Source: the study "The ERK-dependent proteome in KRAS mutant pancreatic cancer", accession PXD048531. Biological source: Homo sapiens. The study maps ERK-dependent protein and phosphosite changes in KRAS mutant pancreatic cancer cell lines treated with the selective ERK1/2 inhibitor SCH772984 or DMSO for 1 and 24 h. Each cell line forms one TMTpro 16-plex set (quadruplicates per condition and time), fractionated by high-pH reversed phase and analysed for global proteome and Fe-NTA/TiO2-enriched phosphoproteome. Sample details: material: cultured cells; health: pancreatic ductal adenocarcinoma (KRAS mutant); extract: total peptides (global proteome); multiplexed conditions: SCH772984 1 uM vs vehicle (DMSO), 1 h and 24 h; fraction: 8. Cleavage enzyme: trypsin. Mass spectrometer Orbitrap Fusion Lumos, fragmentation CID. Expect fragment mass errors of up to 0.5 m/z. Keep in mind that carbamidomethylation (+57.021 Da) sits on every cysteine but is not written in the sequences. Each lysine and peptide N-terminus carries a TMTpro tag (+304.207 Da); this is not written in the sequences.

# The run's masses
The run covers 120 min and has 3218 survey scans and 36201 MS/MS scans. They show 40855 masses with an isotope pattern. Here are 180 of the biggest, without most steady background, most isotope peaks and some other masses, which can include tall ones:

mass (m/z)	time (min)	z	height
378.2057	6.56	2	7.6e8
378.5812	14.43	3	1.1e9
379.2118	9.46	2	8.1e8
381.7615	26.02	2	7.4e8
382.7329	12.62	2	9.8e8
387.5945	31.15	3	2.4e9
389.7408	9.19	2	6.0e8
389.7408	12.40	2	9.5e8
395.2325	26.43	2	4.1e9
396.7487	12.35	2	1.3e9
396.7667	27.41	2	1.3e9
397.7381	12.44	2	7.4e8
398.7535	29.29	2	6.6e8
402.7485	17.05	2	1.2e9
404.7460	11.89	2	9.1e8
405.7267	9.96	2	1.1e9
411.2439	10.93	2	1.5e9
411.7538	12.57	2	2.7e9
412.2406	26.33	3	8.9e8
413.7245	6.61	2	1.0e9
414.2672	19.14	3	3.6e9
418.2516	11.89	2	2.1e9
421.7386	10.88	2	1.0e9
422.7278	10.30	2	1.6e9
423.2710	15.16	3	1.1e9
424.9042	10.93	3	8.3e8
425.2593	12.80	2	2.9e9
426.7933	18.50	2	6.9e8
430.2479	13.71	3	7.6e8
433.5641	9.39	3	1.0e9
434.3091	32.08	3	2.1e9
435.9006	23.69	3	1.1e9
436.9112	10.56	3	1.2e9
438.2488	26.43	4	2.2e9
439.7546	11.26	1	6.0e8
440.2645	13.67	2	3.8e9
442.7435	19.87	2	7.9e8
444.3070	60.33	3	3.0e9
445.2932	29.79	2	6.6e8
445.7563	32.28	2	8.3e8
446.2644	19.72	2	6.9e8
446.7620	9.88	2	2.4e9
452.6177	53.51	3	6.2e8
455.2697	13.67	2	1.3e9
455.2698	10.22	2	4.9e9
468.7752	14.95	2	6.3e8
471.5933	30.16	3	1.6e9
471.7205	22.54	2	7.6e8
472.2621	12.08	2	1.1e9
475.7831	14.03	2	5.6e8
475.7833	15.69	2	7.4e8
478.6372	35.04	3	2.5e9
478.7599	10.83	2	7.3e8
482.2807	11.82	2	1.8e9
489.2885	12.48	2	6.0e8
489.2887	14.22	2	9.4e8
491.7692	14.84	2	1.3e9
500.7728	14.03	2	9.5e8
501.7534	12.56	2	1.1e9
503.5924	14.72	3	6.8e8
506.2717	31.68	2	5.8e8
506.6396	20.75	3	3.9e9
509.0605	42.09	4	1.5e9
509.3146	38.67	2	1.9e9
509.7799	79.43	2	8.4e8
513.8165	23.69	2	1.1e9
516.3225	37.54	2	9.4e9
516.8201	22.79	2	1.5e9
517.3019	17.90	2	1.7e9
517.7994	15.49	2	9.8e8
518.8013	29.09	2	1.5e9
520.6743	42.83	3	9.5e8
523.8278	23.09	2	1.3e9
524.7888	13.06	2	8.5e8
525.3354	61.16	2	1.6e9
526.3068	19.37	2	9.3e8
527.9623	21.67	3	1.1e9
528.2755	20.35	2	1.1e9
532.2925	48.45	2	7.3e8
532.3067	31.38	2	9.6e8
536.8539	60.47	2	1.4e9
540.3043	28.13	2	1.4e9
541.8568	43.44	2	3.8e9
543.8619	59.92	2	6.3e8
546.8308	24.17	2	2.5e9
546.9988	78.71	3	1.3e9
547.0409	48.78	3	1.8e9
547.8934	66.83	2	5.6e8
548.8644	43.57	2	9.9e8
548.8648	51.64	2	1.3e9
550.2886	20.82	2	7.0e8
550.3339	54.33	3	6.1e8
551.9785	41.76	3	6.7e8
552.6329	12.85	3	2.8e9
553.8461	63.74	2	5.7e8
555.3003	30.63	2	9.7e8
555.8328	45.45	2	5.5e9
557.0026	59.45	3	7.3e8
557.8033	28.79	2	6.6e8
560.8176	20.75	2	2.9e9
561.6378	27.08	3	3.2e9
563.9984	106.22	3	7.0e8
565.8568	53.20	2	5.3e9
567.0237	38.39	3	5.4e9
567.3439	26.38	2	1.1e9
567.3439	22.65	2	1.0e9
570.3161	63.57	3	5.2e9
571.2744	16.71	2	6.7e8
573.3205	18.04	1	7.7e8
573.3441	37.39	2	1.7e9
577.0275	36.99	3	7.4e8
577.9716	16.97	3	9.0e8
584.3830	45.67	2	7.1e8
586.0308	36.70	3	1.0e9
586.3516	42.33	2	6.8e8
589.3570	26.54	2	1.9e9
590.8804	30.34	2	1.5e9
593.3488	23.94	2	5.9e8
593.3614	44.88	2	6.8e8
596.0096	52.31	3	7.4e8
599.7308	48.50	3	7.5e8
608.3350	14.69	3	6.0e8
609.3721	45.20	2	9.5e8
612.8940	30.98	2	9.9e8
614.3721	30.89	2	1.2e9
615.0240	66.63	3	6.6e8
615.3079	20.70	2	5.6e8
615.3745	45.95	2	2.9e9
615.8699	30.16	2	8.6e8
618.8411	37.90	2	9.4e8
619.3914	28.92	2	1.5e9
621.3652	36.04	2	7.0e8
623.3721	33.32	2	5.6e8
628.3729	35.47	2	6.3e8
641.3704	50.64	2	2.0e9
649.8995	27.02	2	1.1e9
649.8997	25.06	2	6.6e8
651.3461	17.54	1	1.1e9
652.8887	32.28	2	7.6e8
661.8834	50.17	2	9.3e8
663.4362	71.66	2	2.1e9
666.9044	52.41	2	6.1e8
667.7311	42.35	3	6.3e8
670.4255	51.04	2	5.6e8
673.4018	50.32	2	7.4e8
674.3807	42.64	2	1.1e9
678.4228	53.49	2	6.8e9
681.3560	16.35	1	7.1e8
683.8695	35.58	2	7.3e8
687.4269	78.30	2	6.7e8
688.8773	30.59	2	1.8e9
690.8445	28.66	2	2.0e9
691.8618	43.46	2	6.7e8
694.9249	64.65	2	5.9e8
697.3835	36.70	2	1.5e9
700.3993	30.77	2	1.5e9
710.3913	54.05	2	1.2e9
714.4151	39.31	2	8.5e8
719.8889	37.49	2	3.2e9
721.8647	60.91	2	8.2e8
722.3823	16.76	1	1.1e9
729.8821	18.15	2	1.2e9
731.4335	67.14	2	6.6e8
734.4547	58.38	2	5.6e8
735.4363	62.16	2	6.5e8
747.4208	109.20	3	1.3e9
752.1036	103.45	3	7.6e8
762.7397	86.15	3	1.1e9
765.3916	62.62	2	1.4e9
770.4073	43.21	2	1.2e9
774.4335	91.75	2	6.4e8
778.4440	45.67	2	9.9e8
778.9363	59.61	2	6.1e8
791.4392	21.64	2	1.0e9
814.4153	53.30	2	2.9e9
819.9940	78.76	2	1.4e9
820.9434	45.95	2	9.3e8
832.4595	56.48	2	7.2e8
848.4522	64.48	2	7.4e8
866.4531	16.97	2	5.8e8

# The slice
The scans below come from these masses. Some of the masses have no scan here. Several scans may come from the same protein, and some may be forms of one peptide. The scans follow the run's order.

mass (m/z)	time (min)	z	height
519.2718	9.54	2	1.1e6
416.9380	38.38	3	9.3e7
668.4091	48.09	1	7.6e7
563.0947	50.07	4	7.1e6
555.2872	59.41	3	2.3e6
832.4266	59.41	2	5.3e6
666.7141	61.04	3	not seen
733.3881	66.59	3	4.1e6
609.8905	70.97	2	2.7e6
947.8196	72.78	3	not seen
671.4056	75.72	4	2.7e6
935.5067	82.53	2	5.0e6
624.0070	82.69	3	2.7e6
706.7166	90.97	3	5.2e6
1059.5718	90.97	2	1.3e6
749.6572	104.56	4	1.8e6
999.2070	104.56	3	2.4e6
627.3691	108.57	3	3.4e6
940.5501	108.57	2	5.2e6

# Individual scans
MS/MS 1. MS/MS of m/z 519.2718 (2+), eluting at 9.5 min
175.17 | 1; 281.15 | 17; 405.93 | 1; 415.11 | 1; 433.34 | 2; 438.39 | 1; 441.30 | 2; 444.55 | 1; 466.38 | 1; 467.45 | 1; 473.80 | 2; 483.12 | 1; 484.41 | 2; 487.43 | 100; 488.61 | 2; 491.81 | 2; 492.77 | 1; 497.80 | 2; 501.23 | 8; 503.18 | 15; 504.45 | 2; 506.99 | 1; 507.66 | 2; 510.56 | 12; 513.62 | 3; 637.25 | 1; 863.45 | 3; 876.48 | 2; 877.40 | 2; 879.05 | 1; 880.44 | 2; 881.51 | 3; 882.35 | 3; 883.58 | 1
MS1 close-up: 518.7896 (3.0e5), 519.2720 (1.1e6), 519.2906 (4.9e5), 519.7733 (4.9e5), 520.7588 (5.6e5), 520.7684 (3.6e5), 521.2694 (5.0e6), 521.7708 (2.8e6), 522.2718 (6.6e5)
Peaks accounted for: none made
Putative IDs: no reliable match

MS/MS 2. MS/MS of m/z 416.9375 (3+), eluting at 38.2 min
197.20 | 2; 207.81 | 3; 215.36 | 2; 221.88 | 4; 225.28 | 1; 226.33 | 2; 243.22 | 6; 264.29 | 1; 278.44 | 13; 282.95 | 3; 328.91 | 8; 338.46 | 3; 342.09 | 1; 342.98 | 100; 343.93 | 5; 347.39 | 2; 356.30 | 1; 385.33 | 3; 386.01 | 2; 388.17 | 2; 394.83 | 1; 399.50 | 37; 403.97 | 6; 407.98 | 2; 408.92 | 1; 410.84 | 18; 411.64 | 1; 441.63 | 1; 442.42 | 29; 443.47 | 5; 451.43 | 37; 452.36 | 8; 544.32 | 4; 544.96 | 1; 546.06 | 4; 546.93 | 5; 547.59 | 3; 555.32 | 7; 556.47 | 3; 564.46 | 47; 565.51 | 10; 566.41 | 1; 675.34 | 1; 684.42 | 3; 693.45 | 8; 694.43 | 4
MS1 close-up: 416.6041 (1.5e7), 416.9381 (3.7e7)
Peaks accounted for: none made
Putative IDs: unassigned

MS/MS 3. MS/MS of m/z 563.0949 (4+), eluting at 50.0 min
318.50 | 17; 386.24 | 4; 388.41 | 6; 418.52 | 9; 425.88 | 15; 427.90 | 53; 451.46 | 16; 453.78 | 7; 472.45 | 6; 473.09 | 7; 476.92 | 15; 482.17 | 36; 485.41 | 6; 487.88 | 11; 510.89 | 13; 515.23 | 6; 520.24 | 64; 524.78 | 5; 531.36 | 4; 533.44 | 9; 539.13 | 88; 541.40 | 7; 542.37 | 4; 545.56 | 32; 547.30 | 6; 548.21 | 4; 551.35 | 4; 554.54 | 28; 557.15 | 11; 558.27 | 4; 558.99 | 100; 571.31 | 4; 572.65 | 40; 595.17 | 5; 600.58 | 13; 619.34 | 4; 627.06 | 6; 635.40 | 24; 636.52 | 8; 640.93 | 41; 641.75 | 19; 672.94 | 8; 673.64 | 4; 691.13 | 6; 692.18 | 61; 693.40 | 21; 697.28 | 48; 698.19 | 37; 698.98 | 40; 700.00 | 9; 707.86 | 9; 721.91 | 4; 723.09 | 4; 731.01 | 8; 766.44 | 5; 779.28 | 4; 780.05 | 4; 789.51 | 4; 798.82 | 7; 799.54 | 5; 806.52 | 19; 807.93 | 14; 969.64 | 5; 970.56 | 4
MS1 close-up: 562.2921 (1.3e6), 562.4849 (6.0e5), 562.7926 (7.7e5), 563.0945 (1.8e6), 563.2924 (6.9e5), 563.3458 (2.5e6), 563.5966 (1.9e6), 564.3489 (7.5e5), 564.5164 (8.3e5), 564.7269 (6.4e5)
Peaks accounted for: y3^2+ at 318.50, b1 at 418.52, b2^2+ at 425.88, b6^3+ at 427.90, y1 at 451.46, b7^3+ at 482.17, y6^2+ at 485.41, b8^3+ at 520.24, b9^3+ at 539.13, p-H2O^4+ at 558.99, b5^2+ at 572.65, b11^3+ at 600.58, y3 at 635.40, y3 isotope at 636.52, b6^2+ at 640.93, y5-NH3 at 789.51, y5 at 806.52, b9^2+ at 807.93, y6 at 969.64
Putative IDs: {"LKPPVHYNGPSK": 0.99}
Source protein: Double-stranded RNA-specific adenosine deaminase (ADAR, P55265)

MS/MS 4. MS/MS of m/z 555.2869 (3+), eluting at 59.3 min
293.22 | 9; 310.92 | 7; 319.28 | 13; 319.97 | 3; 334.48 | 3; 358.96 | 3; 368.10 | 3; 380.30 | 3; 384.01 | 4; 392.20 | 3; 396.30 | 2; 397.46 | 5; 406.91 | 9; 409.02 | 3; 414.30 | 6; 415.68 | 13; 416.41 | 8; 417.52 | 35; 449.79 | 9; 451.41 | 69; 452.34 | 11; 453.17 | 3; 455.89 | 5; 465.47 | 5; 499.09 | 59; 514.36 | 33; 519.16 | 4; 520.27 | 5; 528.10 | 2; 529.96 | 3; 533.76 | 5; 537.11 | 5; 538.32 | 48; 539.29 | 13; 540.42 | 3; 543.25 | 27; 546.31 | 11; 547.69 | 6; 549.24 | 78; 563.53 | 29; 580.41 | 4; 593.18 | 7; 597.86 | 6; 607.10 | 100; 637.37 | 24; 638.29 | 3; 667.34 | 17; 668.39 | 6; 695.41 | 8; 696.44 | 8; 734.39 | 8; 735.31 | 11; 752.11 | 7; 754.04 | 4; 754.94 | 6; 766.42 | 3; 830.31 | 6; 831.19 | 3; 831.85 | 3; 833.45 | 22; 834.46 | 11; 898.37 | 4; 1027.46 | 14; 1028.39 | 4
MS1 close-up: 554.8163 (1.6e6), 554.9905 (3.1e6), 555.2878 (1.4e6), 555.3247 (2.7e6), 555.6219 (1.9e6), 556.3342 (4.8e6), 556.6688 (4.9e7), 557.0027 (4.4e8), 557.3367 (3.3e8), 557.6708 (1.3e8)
Peaks accounted for: y2^2+ at 319.28, a1 at 392.20, b5^2+ at 449.79, y1 at 451.41, y1 isotope at 452.34, y4^2+ at 465.47, b6^2+ at 514.36, y5^2+ at 529.96, p-H2O^3+ at 549.24, b7^2+ at 607.10, y2 at 637.37, y2 isotope at 638.29, b4 at 735.31, y3 at 766.42, b5 at 898.37, b6 at 1027.46, b6 isotope at 1028.39
Putative IDs: {"DGEEYEWK": 0.95}
Source protein: Sodium bicarbonate cotransporter 3 (SLC4A7, Q9Y6M7)

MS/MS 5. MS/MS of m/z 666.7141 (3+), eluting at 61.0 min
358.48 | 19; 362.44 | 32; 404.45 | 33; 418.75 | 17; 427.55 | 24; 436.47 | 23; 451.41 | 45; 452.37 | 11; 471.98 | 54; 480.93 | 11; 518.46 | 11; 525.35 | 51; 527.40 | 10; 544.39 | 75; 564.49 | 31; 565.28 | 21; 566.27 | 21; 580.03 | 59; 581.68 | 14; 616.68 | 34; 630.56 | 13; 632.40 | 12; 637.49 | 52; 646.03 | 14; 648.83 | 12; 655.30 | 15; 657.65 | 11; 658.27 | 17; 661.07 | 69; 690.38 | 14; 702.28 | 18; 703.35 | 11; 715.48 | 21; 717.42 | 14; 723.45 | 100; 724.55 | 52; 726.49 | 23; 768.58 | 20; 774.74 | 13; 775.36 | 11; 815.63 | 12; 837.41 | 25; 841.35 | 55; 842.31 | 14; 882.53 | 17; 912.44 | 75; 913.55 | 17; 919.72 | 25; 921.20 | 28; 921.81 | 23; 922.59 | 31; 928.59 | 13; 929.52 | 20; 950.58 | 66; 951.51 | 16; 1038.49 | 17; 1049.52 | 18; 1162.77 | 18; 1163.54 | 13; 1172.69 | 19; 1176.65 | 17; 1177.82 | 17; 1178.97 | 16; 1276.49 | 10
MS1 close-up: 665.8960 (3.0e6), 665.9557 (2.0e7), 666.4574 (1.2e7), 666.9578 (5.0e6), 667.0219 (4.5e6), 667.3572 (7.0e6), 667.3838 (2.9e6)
Peaks accounted for: y6^2+ at 362.44, b1 at 404.45, y4 at 527.40, b3 at 616.68, p-H2O^3+ at 661.07, b4 at 715.48, y6 at 723.45, y6 isotope at 724.55, b15^2+ at 912.44, y9 at 1038.49, b9 at 1162.77
Putative IDs: {"VVLVSSASDIPVQSHR": 0.99}
Source protein: Utrophin (UTRN, P46939)

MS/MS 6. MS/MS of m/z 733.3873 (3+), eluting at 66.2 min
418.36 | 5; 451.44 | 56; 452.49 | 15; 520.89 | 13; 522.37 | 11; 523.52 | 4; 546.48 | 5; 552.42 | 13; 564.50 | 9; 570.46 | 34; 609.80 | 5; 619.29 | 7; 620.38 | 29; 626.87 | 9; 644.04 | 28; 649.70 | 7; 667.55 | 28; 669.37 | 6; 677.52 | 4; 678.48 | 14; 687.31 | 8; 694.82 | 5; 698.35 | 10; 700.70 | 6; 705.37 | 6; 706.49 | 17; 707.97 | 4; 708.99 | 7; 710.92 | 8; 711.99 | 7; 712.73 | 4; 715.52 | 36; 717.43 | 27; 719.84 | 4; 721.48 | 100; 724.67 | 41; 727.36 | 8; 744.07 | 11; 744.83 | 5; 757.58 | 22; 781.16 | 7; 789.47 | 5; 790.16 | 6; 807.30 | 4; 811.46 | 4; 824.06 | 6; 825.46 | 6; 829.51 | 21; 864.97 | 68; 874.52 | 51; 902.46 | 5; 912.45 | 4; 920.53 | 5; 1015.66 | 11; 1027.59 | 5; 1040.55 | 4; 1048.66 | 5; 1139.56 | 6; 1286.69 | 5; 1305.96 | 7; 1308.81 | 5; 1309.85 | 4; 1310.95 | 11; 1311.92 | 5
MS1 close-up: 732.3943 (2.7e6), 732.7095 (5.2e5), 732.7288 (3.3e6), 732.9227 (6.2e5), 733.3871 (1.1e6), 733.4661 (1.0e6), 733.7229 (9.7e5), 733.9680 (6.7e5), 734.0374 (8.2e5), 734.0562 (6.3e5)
Peaks accounted for: y1 at 451.44, y1 isotope at 452.49, b7^2+ at 520.89, y2 at 552.42, b8^2+ at 570.46, b3 at 620.38, b9^2+ at 644.04, y3 at 667.55, b10-H2O^2+ at 678.48, y4-H2O at 706.49, b4 at 717.43, y4 at 724.67, b12-H2O^2+ at 757.58, y12^2+ at 790.16, b13^2+ at 824.06, y5 at 825.46, b14^2+ at 874.52, b7 at 1040.55, b9 at 1286.69
Putative IDs: {"GEEPPPEVFSTGDTK": 0.99}
Source protein: AT-rich interactive domain-containing protein 1B (ARID1B, Q8NFD5)

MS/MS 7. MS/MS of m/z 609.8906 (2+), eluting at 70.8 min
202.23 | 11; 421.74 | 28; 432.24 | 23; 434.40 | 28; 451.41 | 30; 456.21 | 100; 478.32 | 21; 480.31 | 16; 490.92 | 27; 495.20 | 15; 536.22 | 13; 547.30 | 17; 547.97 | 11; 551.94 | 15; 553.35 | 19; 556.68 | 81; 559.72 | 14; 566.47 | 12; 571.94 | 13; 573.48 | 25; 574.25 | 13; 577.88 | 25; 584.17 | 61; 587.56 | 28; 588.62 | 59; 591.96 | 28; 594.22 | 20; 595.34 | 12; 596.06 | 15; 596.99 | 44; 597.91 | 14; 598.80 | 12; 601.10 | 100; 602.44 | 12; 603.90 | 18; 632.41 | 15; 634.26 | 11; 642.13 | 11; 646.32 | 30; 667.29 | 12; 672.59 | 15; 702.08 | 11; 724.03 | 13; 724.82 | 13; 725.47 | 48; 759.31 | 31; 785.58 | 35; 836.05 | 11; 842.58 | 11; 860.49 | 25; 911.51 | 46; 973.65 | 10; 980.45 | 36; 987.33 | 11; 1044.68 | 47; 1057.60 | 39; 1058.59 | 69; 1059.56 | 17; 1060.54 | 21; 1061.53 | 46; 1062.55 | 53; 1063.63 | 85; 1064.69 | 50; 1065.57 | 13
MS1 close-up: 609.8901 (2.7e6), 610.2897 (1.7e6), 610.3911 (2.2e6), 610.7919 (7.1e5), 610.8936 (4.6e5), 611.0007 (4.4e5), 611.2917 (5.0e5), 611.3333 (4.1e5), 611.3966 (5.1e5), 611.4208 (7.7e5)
Peaks accounted for: b1 at 434.40, b2 at 547.30, y5 at 573.48, p-H2O^2+ at 601.10, b3 at 646.32, y6 at 672.59, b4 at 759.31, y7 at 785.58, b5-H2O at 842.58, b5 at 860.49, b6 at 973.65, b7 at 1044.68
Putative IDs: {"ELVITIAR": 0.99}
Source protein: PIH1 domain-containing protein 1 (PIH1D1, Q9NWS0)

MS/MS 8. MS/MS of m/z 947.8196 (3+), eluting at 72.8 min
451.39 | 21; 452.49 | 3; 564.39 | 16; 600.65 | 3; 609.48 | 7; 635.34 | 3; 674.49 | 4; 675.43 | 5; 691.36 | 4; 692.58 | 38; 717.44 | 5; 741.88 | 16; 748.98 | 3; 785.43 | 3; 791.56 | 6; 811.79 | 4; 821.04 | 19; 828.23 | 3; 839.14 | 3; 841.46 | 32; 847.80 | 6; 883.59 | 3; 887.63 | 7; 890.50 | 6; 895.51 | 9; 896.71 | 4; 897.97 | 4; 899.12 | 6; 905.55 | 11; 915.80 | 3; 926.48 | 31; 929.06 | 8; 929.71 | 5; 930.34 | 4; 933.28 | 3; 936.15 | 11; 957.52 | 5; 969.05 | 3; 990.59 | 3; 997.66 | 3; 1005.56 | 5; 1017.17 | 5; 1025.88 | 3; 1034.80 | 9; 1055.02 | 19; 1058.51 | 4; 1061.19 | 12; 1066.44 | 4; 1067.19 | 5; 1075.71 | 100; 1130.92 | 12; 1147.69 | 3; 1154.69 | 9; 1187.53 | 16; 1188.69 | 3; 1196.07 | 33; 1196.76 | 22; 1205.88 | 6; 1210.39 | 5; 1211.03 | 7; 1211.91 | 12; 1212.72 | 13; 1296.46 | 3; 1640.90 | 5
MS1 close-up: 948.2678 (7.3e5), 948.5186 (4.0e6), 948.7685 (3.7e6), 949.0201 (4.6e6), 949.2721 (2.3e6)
Peaks accounted for: y1 at 451.39, y1 isotope at 452.49, y2 at 564.39, b4 at 635.34, y3 at 692.58, y4 at 791.56, y12^2+ at 828.23, y5-H2O at 887.63, b16-H2O^2+ at 895.51, y5 at 905.55, b8 at 957.52, b17^2+ at 969.05, b18-H2O^2+ at 1017.17, y6 at 1034.80, b9 at 1058.51, y17^2+ or b19^2+ at 1075.71, b20-H2O^2+ or y7-NH3 at 1130.92, b10 at 1187.53, b10 isotope at 1188.69, b21^2+ at 1196.07, y21^2+ at 1211.91
Putative IDs: {"DAGSGPPATEGSM[Oxidation]DTLENVQLK": 0.99}
Source protein: Testis-specific Y-encoded-like protein 5 (TSPYL5, Q86VY4)

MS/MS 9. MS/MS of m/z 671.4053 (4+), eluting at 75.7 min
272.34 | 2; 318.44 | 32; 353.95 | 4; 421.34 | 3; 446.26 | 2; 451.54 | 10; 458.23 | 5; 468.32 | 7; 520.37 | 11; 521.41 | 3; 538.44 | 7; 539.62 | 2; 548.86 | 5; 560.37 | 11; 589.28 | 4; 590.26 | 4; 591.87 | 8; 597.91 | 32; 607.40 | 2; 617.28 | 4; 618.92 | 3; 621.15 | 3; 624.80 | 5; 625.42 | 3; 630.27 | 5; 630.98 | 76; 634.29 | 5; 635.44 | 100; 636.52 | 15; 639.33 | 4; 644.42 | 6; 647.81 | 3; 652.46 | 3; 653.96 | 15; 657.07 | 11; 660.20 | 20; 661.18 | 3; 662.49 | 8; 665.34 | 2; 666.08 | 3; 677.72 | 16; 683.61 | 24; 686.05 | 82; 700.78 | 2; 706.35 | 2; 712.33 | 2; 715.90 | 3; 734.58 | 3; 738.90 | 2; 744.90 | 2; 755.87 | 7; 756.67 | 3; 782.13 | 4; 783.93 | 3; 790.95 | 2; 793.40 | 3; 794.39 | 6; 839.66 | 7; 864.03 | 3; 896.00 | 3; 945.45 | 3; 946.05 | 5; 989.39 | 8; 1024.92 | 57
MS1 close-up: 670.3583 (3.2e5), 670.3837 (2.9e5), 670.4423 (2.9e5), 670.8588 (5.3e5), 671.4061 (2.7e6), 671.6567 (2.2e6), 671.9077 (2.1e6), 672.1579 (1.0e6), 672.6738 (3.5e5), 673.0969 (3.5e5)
Peaks accounted for: y3^2+ at 318.44, y1 at 451.54, b1 at 468.32, y2-H2O at 520.37, y2 at 538.44, y2 isotope at 539.62, y3 at 635.44, y3 isotope at 636.52, y10^2+ at 657.07, b7^2+ at 686.05, y4 at 706.35, b8^2+ at 734.58, y5 at 793.40, b4 at 794.39, b10^2+ at 839.66, b14^2+ at 1024.92
Putative IDs: {"YPTQSGKPPLLVSAPSK": 0.99}
Source protein: ATP-dependent RNA helicase DDX24 (DDX24, Q9GZR7)

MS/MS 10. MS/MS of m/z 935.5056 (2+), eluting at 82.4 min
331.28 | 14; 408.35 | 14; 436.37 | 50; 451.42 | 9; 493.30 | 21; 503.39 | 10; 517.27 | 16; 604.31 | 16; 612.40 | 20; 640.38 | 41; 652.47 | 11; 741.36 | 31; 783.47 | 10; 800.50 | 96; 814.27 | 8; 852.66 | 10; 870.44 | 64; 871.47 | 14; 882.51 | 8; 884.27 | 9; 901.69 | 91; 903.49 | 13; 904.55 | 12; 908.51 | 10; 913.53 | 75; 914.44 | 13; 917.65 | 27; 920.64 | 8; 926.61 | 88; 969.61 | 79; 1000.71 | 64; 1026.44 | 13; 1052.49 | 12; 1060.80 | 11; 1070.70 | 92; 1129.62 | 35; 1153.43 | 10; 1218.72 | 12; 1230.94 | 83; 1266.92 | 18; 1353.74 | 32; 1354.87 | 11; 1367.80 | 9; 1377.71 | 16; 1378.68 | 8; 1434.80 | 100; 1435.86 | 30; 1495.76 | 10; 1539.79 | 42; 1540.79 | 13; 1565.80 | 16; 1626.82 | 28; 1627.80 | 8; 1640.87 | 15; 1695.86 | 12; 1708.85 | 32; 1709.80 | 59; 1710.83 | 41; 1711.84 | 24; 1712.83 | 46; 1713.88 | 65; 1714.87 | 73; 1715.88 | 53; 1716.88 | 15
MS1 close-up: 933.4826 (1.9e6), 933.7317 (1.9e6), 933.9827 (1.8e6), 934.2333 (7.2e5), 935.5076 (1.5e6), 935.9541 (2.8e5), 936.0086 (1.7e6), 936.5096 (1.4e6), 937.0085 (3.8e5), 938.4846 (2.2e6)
Peaks accounted for: a1 at 408.35, b1 at 436.37, y9^2+ at 451.42, b2 at 493.30, y5 at 503.39, y6 at 604.31, a3 at 612.40, b3 at 640.38, b4 at 741.36, y8-NH3 at 783.47, y8 at 800.50, b5-H2O at 852.66, b5 at 870.44, b5 isotope at 871.47, y9 at 901.69, p-H2O^2+ at 926.61, b6 at 969.61, y10 at 1000.71, b7-H2O at 1052.49, b7 at 1070.70, y11 at 1129.62, y12 at 1230.94, b9 at 1266.92, b10 at 1367.80, y13 at 1377.71, y13 isotope at 1378.68, y14 at 1434.80, y14 isotope at 1435.86, b12 at 1495.76, b14 at 1695.86
Putative IDs: {"MGFTEVTPVTGASLR": 0.99}
Source protein: Double-stranded RNA-specific adenosine deaminase (ADAR, P55265)

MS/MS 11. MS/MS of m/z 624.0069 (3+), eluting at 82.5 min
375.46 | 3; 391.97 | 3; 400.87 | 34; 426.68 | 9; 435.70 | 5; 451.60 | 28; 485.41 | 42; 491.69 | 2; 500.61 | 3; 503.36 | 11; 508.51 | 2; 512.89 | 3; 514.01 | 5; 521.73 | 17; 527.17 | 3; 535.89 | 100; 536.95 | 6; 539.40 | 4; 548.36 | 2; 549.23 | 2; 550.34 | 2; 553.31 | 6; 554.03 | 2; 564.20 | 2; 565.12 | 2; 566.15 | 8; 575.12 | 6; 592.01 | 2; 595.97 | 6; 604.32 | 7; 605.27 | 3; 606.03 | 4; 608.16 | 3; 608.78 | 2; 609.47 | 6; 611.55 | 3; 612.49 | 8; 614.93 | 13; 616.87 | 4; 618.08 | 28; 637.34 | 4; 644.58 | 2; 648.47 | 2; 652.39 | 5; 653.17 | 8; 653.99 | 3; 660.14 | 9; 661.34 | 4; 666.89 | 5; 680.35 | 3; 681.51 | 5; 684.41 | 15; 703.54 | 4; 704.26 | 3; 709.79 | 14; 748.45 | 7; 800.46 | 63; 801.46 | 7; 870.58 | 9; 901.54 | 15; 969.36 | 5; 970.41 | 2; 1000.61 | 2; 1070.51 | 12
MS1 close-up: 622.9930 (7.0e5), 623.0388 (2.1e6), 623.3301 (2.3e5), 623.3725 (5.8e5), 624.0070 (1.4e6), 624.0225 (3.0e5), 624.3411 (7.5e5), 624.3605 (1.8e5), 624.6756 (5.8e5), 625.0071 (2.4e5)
The same neutral mass as scan 10, in a different charge state and at about the same time. The peaks in common include that scan's b5, b7, y5, y6, y8, y9, y9^2+ and y10.
Peaks accounted for: y8^2+ at 400.87, y9^2+ at 451.60, b6^2+ at 485.41, y5 at 503.36, b7^2+ at 535.89, y6 at 604.32, y6 isotope at 605.27, a3 at 612.49, p-H2O^3+ at 618.08, b10^2+ at 684.41, b12^2+ at 748.45, y8 at 800.46, y8 isotope at 801.46, b5 at 870.58, y9 at 901.54, y10 at 1000.61, b7 at 1070.51
Putative IDs: {"MGFTEVTPVTGASLR": 0.99}
Source protein: Double-stranded RNA-specific adenosine deaminase (ADAR, P55265)

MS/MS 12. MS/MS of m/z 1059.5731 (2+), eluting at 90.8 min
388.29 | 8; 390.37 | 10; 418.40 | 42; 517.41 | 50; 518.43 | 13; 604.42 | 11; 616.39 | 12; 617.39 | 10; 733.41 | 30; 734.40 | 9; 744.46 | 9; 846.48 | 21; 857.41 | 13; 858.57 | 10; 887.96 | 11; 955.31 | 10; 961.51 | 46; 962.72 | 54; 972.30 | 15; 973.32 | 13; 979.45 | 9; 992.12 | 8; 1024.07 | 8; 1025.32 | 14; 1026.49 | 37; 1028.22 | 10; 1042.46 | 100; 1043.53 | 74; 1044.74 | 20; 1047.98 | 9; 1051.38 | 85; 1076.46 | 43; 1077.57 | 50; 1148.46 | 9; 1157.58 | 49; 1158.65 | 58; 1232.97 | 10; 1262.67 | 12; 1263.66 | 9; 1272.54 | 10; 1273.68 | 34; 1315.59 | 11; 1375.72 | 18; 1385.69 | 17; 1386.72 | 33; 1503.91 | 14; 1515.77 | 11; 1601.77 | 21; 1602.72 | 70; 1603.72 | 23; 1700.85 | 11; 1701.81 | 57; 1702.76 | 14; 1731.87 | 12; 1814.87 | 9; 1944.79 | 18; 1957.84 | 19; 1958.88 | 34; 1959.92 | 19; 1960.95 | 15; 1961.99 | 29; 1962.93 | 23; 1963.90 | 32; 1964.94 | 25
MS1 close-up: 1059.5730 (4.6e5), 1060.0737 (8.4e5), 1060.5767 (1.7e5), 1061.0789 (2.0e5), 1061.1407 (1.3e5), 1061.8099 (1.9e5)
Peaks accounted for: y3 at 388.29, a1 at 390.37, b1 at 418.40, b2 or y4 at 517.41, b3 at 604.42, y5 at 616.39, b4 at 733.41, b4 isotope at 734.40, y6 at 744.46, b5 at 846.48, y7 at 857.41, b6 at 961.51, y9 at 1042.46, y9 isotope at 1043.53, p-NH3^2+ at 1051.38, b7 at 1076.46, y10 at 1157.58, y11 at 1272.54, y12 at 1385.69, y14 or b12 at 1601.77, y15 at 1700.85
Putative IDs: {"LVSELDDANLQVENVR": 0.99}
Source protein: Utrophin (UTRN, P46939)

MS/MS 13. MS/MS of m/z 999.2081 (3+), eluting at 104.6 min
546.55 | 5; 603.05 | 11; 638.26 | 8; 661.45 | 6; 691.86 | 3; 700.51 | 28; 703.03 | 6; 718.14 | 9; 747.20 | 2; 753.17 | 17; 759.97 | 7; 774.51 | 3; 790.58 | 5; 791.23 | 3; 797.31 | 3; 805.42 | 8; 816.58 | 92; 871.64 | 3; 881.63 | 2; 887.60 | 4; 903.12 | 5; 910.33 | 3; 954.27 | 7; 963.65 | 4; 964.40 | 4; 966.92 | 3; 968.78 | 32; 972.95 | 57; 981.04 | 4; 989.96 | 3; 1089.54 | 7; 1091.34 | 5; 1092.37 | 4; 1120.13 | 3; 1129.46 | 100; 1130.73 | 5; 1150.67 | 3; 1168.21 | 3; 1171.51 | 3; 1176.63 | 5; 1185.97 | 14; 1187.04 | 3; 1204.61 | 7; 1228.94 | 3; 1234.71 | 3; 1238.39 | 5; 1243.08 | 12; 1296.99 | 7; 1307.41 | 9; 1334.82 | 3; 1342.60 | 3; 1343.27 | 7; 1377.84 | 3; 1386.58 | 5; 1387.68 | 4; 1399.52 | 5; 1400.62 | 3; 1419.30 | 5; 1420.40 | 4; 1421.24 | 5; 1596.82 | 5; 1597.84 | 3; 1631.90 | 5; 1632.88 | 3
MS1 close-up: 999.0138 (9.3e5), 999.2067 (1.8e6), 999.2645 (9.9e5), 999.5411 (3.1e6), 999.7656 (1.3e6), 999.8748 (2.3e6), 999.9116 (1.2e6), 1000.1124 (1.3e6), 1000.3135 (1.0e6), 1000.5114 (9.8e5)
Peaks accounted for: y3 at 661.45, y10^2+ at 700.51, y12^2+ at 805.42, y15^2+ at 954.27, b6 at 1089.54, y18^2+ at 1150.67, b18^2+ at 1168.21, b7 at 1176.63, b11 at 1596.82, b11 isotope at 1597.84
Putative IDs: {"VYETYESPLPIPFGQDHGPLK": 0.90}
Source protein: tRNA-splicing endonuclease subunit Sen2 (TSEN2, Q8NCE0)

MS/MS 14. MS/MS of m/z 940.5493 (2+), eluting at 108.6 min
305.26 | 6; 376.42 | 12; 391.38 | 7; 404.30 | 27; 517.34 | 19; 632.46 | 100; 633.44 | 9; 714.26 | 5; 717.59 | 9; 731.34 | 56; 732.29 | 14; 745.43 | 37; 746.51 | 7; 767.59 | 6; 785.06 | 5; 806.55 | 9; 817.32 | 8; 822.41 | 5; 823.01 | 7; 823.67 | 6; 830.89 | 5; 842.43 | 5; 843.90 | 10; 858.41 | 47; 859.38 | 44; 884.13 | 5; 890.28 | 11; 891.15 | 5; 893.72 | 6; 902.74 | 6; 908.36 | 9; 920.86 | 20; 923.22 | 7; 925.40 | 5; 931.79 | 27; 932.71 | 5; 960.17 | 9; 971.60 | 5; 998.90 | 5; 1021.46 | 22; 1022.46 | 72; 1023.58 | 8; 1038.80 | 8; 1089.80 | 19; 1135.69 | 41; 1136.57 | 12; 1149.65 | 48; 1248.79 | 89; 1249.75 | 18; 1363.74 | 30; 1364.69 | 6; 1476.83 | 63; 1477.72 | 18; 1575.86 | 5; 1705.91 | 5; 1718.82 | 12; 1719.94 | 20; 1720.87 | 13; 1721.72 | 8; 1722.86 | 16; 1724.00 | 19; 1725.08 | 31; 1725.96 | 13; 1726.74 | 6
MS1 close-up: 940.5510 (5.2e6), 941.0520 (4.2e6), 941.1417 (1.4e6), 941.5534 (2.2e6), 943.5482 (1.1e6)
Peaks accounted for: y2-NH3 at 305.26, a1 at 376.42, b1 at 404.30, b2 at 517.34, b3 at 632.46, b3 isotope at 633.44, y6-NH3 at 714.26, a4 at 717.59, y6 at 731.34, y6 isotope at 732.29, b4 at 745.43, b4 isotope at 746.51, y7-NH3 at 842.43, b5 at 858.41, p-H2O^2+ at 931.79, b6 at 1021.46, y8 at 1022.46, y8 isotope at 1023.58, y9 at 1135.69, y9 isotope at 1136.57, b7 at 1149.65, y10 at 1248.79, y10 isotope at 1249.75, y11 at 1363.74, y11 isotope at 1364.69, y12 at 1476.83, y12 isotope at 1477.72, b12 at 1705.91
Putative IDs: {"VLDIIYQPQAIFR": 0.99}
Source protein: Notchless protein homolog 1 (NLE1, Q9NVX2)

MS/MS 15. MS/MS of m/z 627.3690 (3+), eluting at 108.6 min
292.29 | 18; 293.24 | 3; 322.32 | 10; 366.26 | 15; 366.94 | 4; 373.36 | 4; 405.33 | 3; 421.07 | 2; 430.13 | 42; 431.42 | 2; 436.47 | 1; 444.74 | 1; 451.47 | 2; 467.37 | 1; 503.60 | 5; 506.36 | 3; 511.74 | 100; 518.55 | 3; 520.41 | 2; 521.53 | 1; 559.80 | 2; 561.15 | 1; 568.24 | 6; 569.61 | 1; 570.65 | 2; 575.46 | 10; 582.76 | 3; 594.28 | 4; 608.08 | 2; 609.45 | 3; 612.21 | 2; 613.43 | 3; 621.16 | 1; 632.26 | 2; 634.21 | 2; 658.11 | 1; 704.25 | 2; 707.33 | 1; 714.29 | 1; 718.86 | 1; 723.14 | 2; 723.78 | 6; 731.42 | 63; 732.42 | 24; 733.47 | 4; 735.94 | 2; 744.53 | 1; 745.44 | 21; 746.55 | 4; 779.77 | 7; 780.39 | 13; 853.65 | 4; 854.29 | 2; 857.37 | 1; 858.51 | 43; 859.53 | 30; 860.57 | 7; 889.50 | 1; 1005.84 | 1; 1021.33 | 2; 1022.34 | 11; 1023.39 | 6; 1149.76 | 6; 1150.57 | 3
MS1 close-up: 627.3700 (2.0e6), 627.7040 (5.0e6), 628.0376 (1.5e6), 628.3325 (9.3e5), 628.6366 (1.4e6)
Same neutral mass as scan 14, at another charge and at about the same time. Recurring here: that scan's b4, b5, b7, y6 and y8.
Peaks accounted for: y2 at 322.32, y6^2+ at 366.26, y7^2+ at 430.13, y4 at 506.36, y8^2+ or b6^2+ at 511.74, y9^2+ at 568.24, b7^2+ at 575.46, y6 at 731.42, y6 isotope at 732.42, b4 at 745.44, b4 isotope at 746.55, b11^2+ at 780.39, b12^2+ at 853.65, b5 at 858.51, y8 at 1022.34, y8 isotope at 1023.39, b7 at 1149.76, b7 isotope at 1150.57
Putative IDs: {"VLDIIYQPQAIFR": 0.99}
Source protein: Notchless protein homolog 1 (NLE1, Q9NVX2)

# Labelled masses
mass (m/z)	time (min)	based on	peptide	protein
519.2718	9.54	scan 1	unlabelled	-
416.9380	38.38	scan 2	unlabelled	-
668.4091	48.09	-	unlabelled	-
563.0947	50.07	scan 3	LKPPVHYNGPSK	ADAR
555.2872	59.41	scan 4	DGEEYEWK	SLC4A7
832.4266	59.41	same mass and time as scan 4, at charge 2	DGEEYEWK	SLC4A7
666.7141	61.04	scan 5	VVLVSSASDIPVQSHR	UTRN
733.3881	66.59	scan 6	GEEPPPEVFSTGDTK	ARID1B
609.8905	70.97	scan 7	ELVITIAR	PIH1D1
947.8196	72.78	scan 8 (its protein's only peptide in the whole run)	DAGSGPPATEGSM[Oxidation]DTLENVQLK	TSPYL5 (rests on one peptide)
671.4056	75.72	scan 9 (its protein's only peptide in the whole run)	YPTQSGKPPLLVSAPSK	DDX24 (rests on one peptide)
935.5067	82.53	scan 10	MGFTEVTPVTGASLR	ADAR
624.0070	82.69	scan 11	MGFTEVTPVTGASLR	ADAR
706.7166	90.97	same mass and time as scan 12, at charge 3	LVSELDDANLQVENVR	UTRN
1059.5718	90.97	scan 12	LVSELDDANLQVENVR	UTRN
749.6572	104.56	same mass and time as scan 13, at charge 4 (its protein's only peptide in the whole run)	VYETYESPLPIPFGQDHGPLK	TSEN2 (rests on one peptide)
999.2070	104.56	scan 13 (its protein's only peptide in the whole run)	VYETYESPLPIPFGQDHGPLK	TSEN2 (rests on one peptide)
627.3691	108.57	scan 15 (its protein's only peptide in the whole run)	VLDIIYQPQAIFR	NLE1 (rests on one peptide)
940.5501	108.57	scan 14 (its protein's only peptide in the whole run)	VLDIIYQPQAIFR	NLE1 (rests on one peptide)

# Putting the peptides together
- Scans 3, 10 and 11: 2 peptides of Double-stranded RNA-specific adenosine deaminase (ADAR, P55265). These scans cover residues 432-443 and 802-816 of its 1226 residues.
- Scans 5 and 12: 2 peptides of Utrophin (UTRN, P46939). These scans cover residues 1693-1708 and 2206-2221 of its 3433 residues.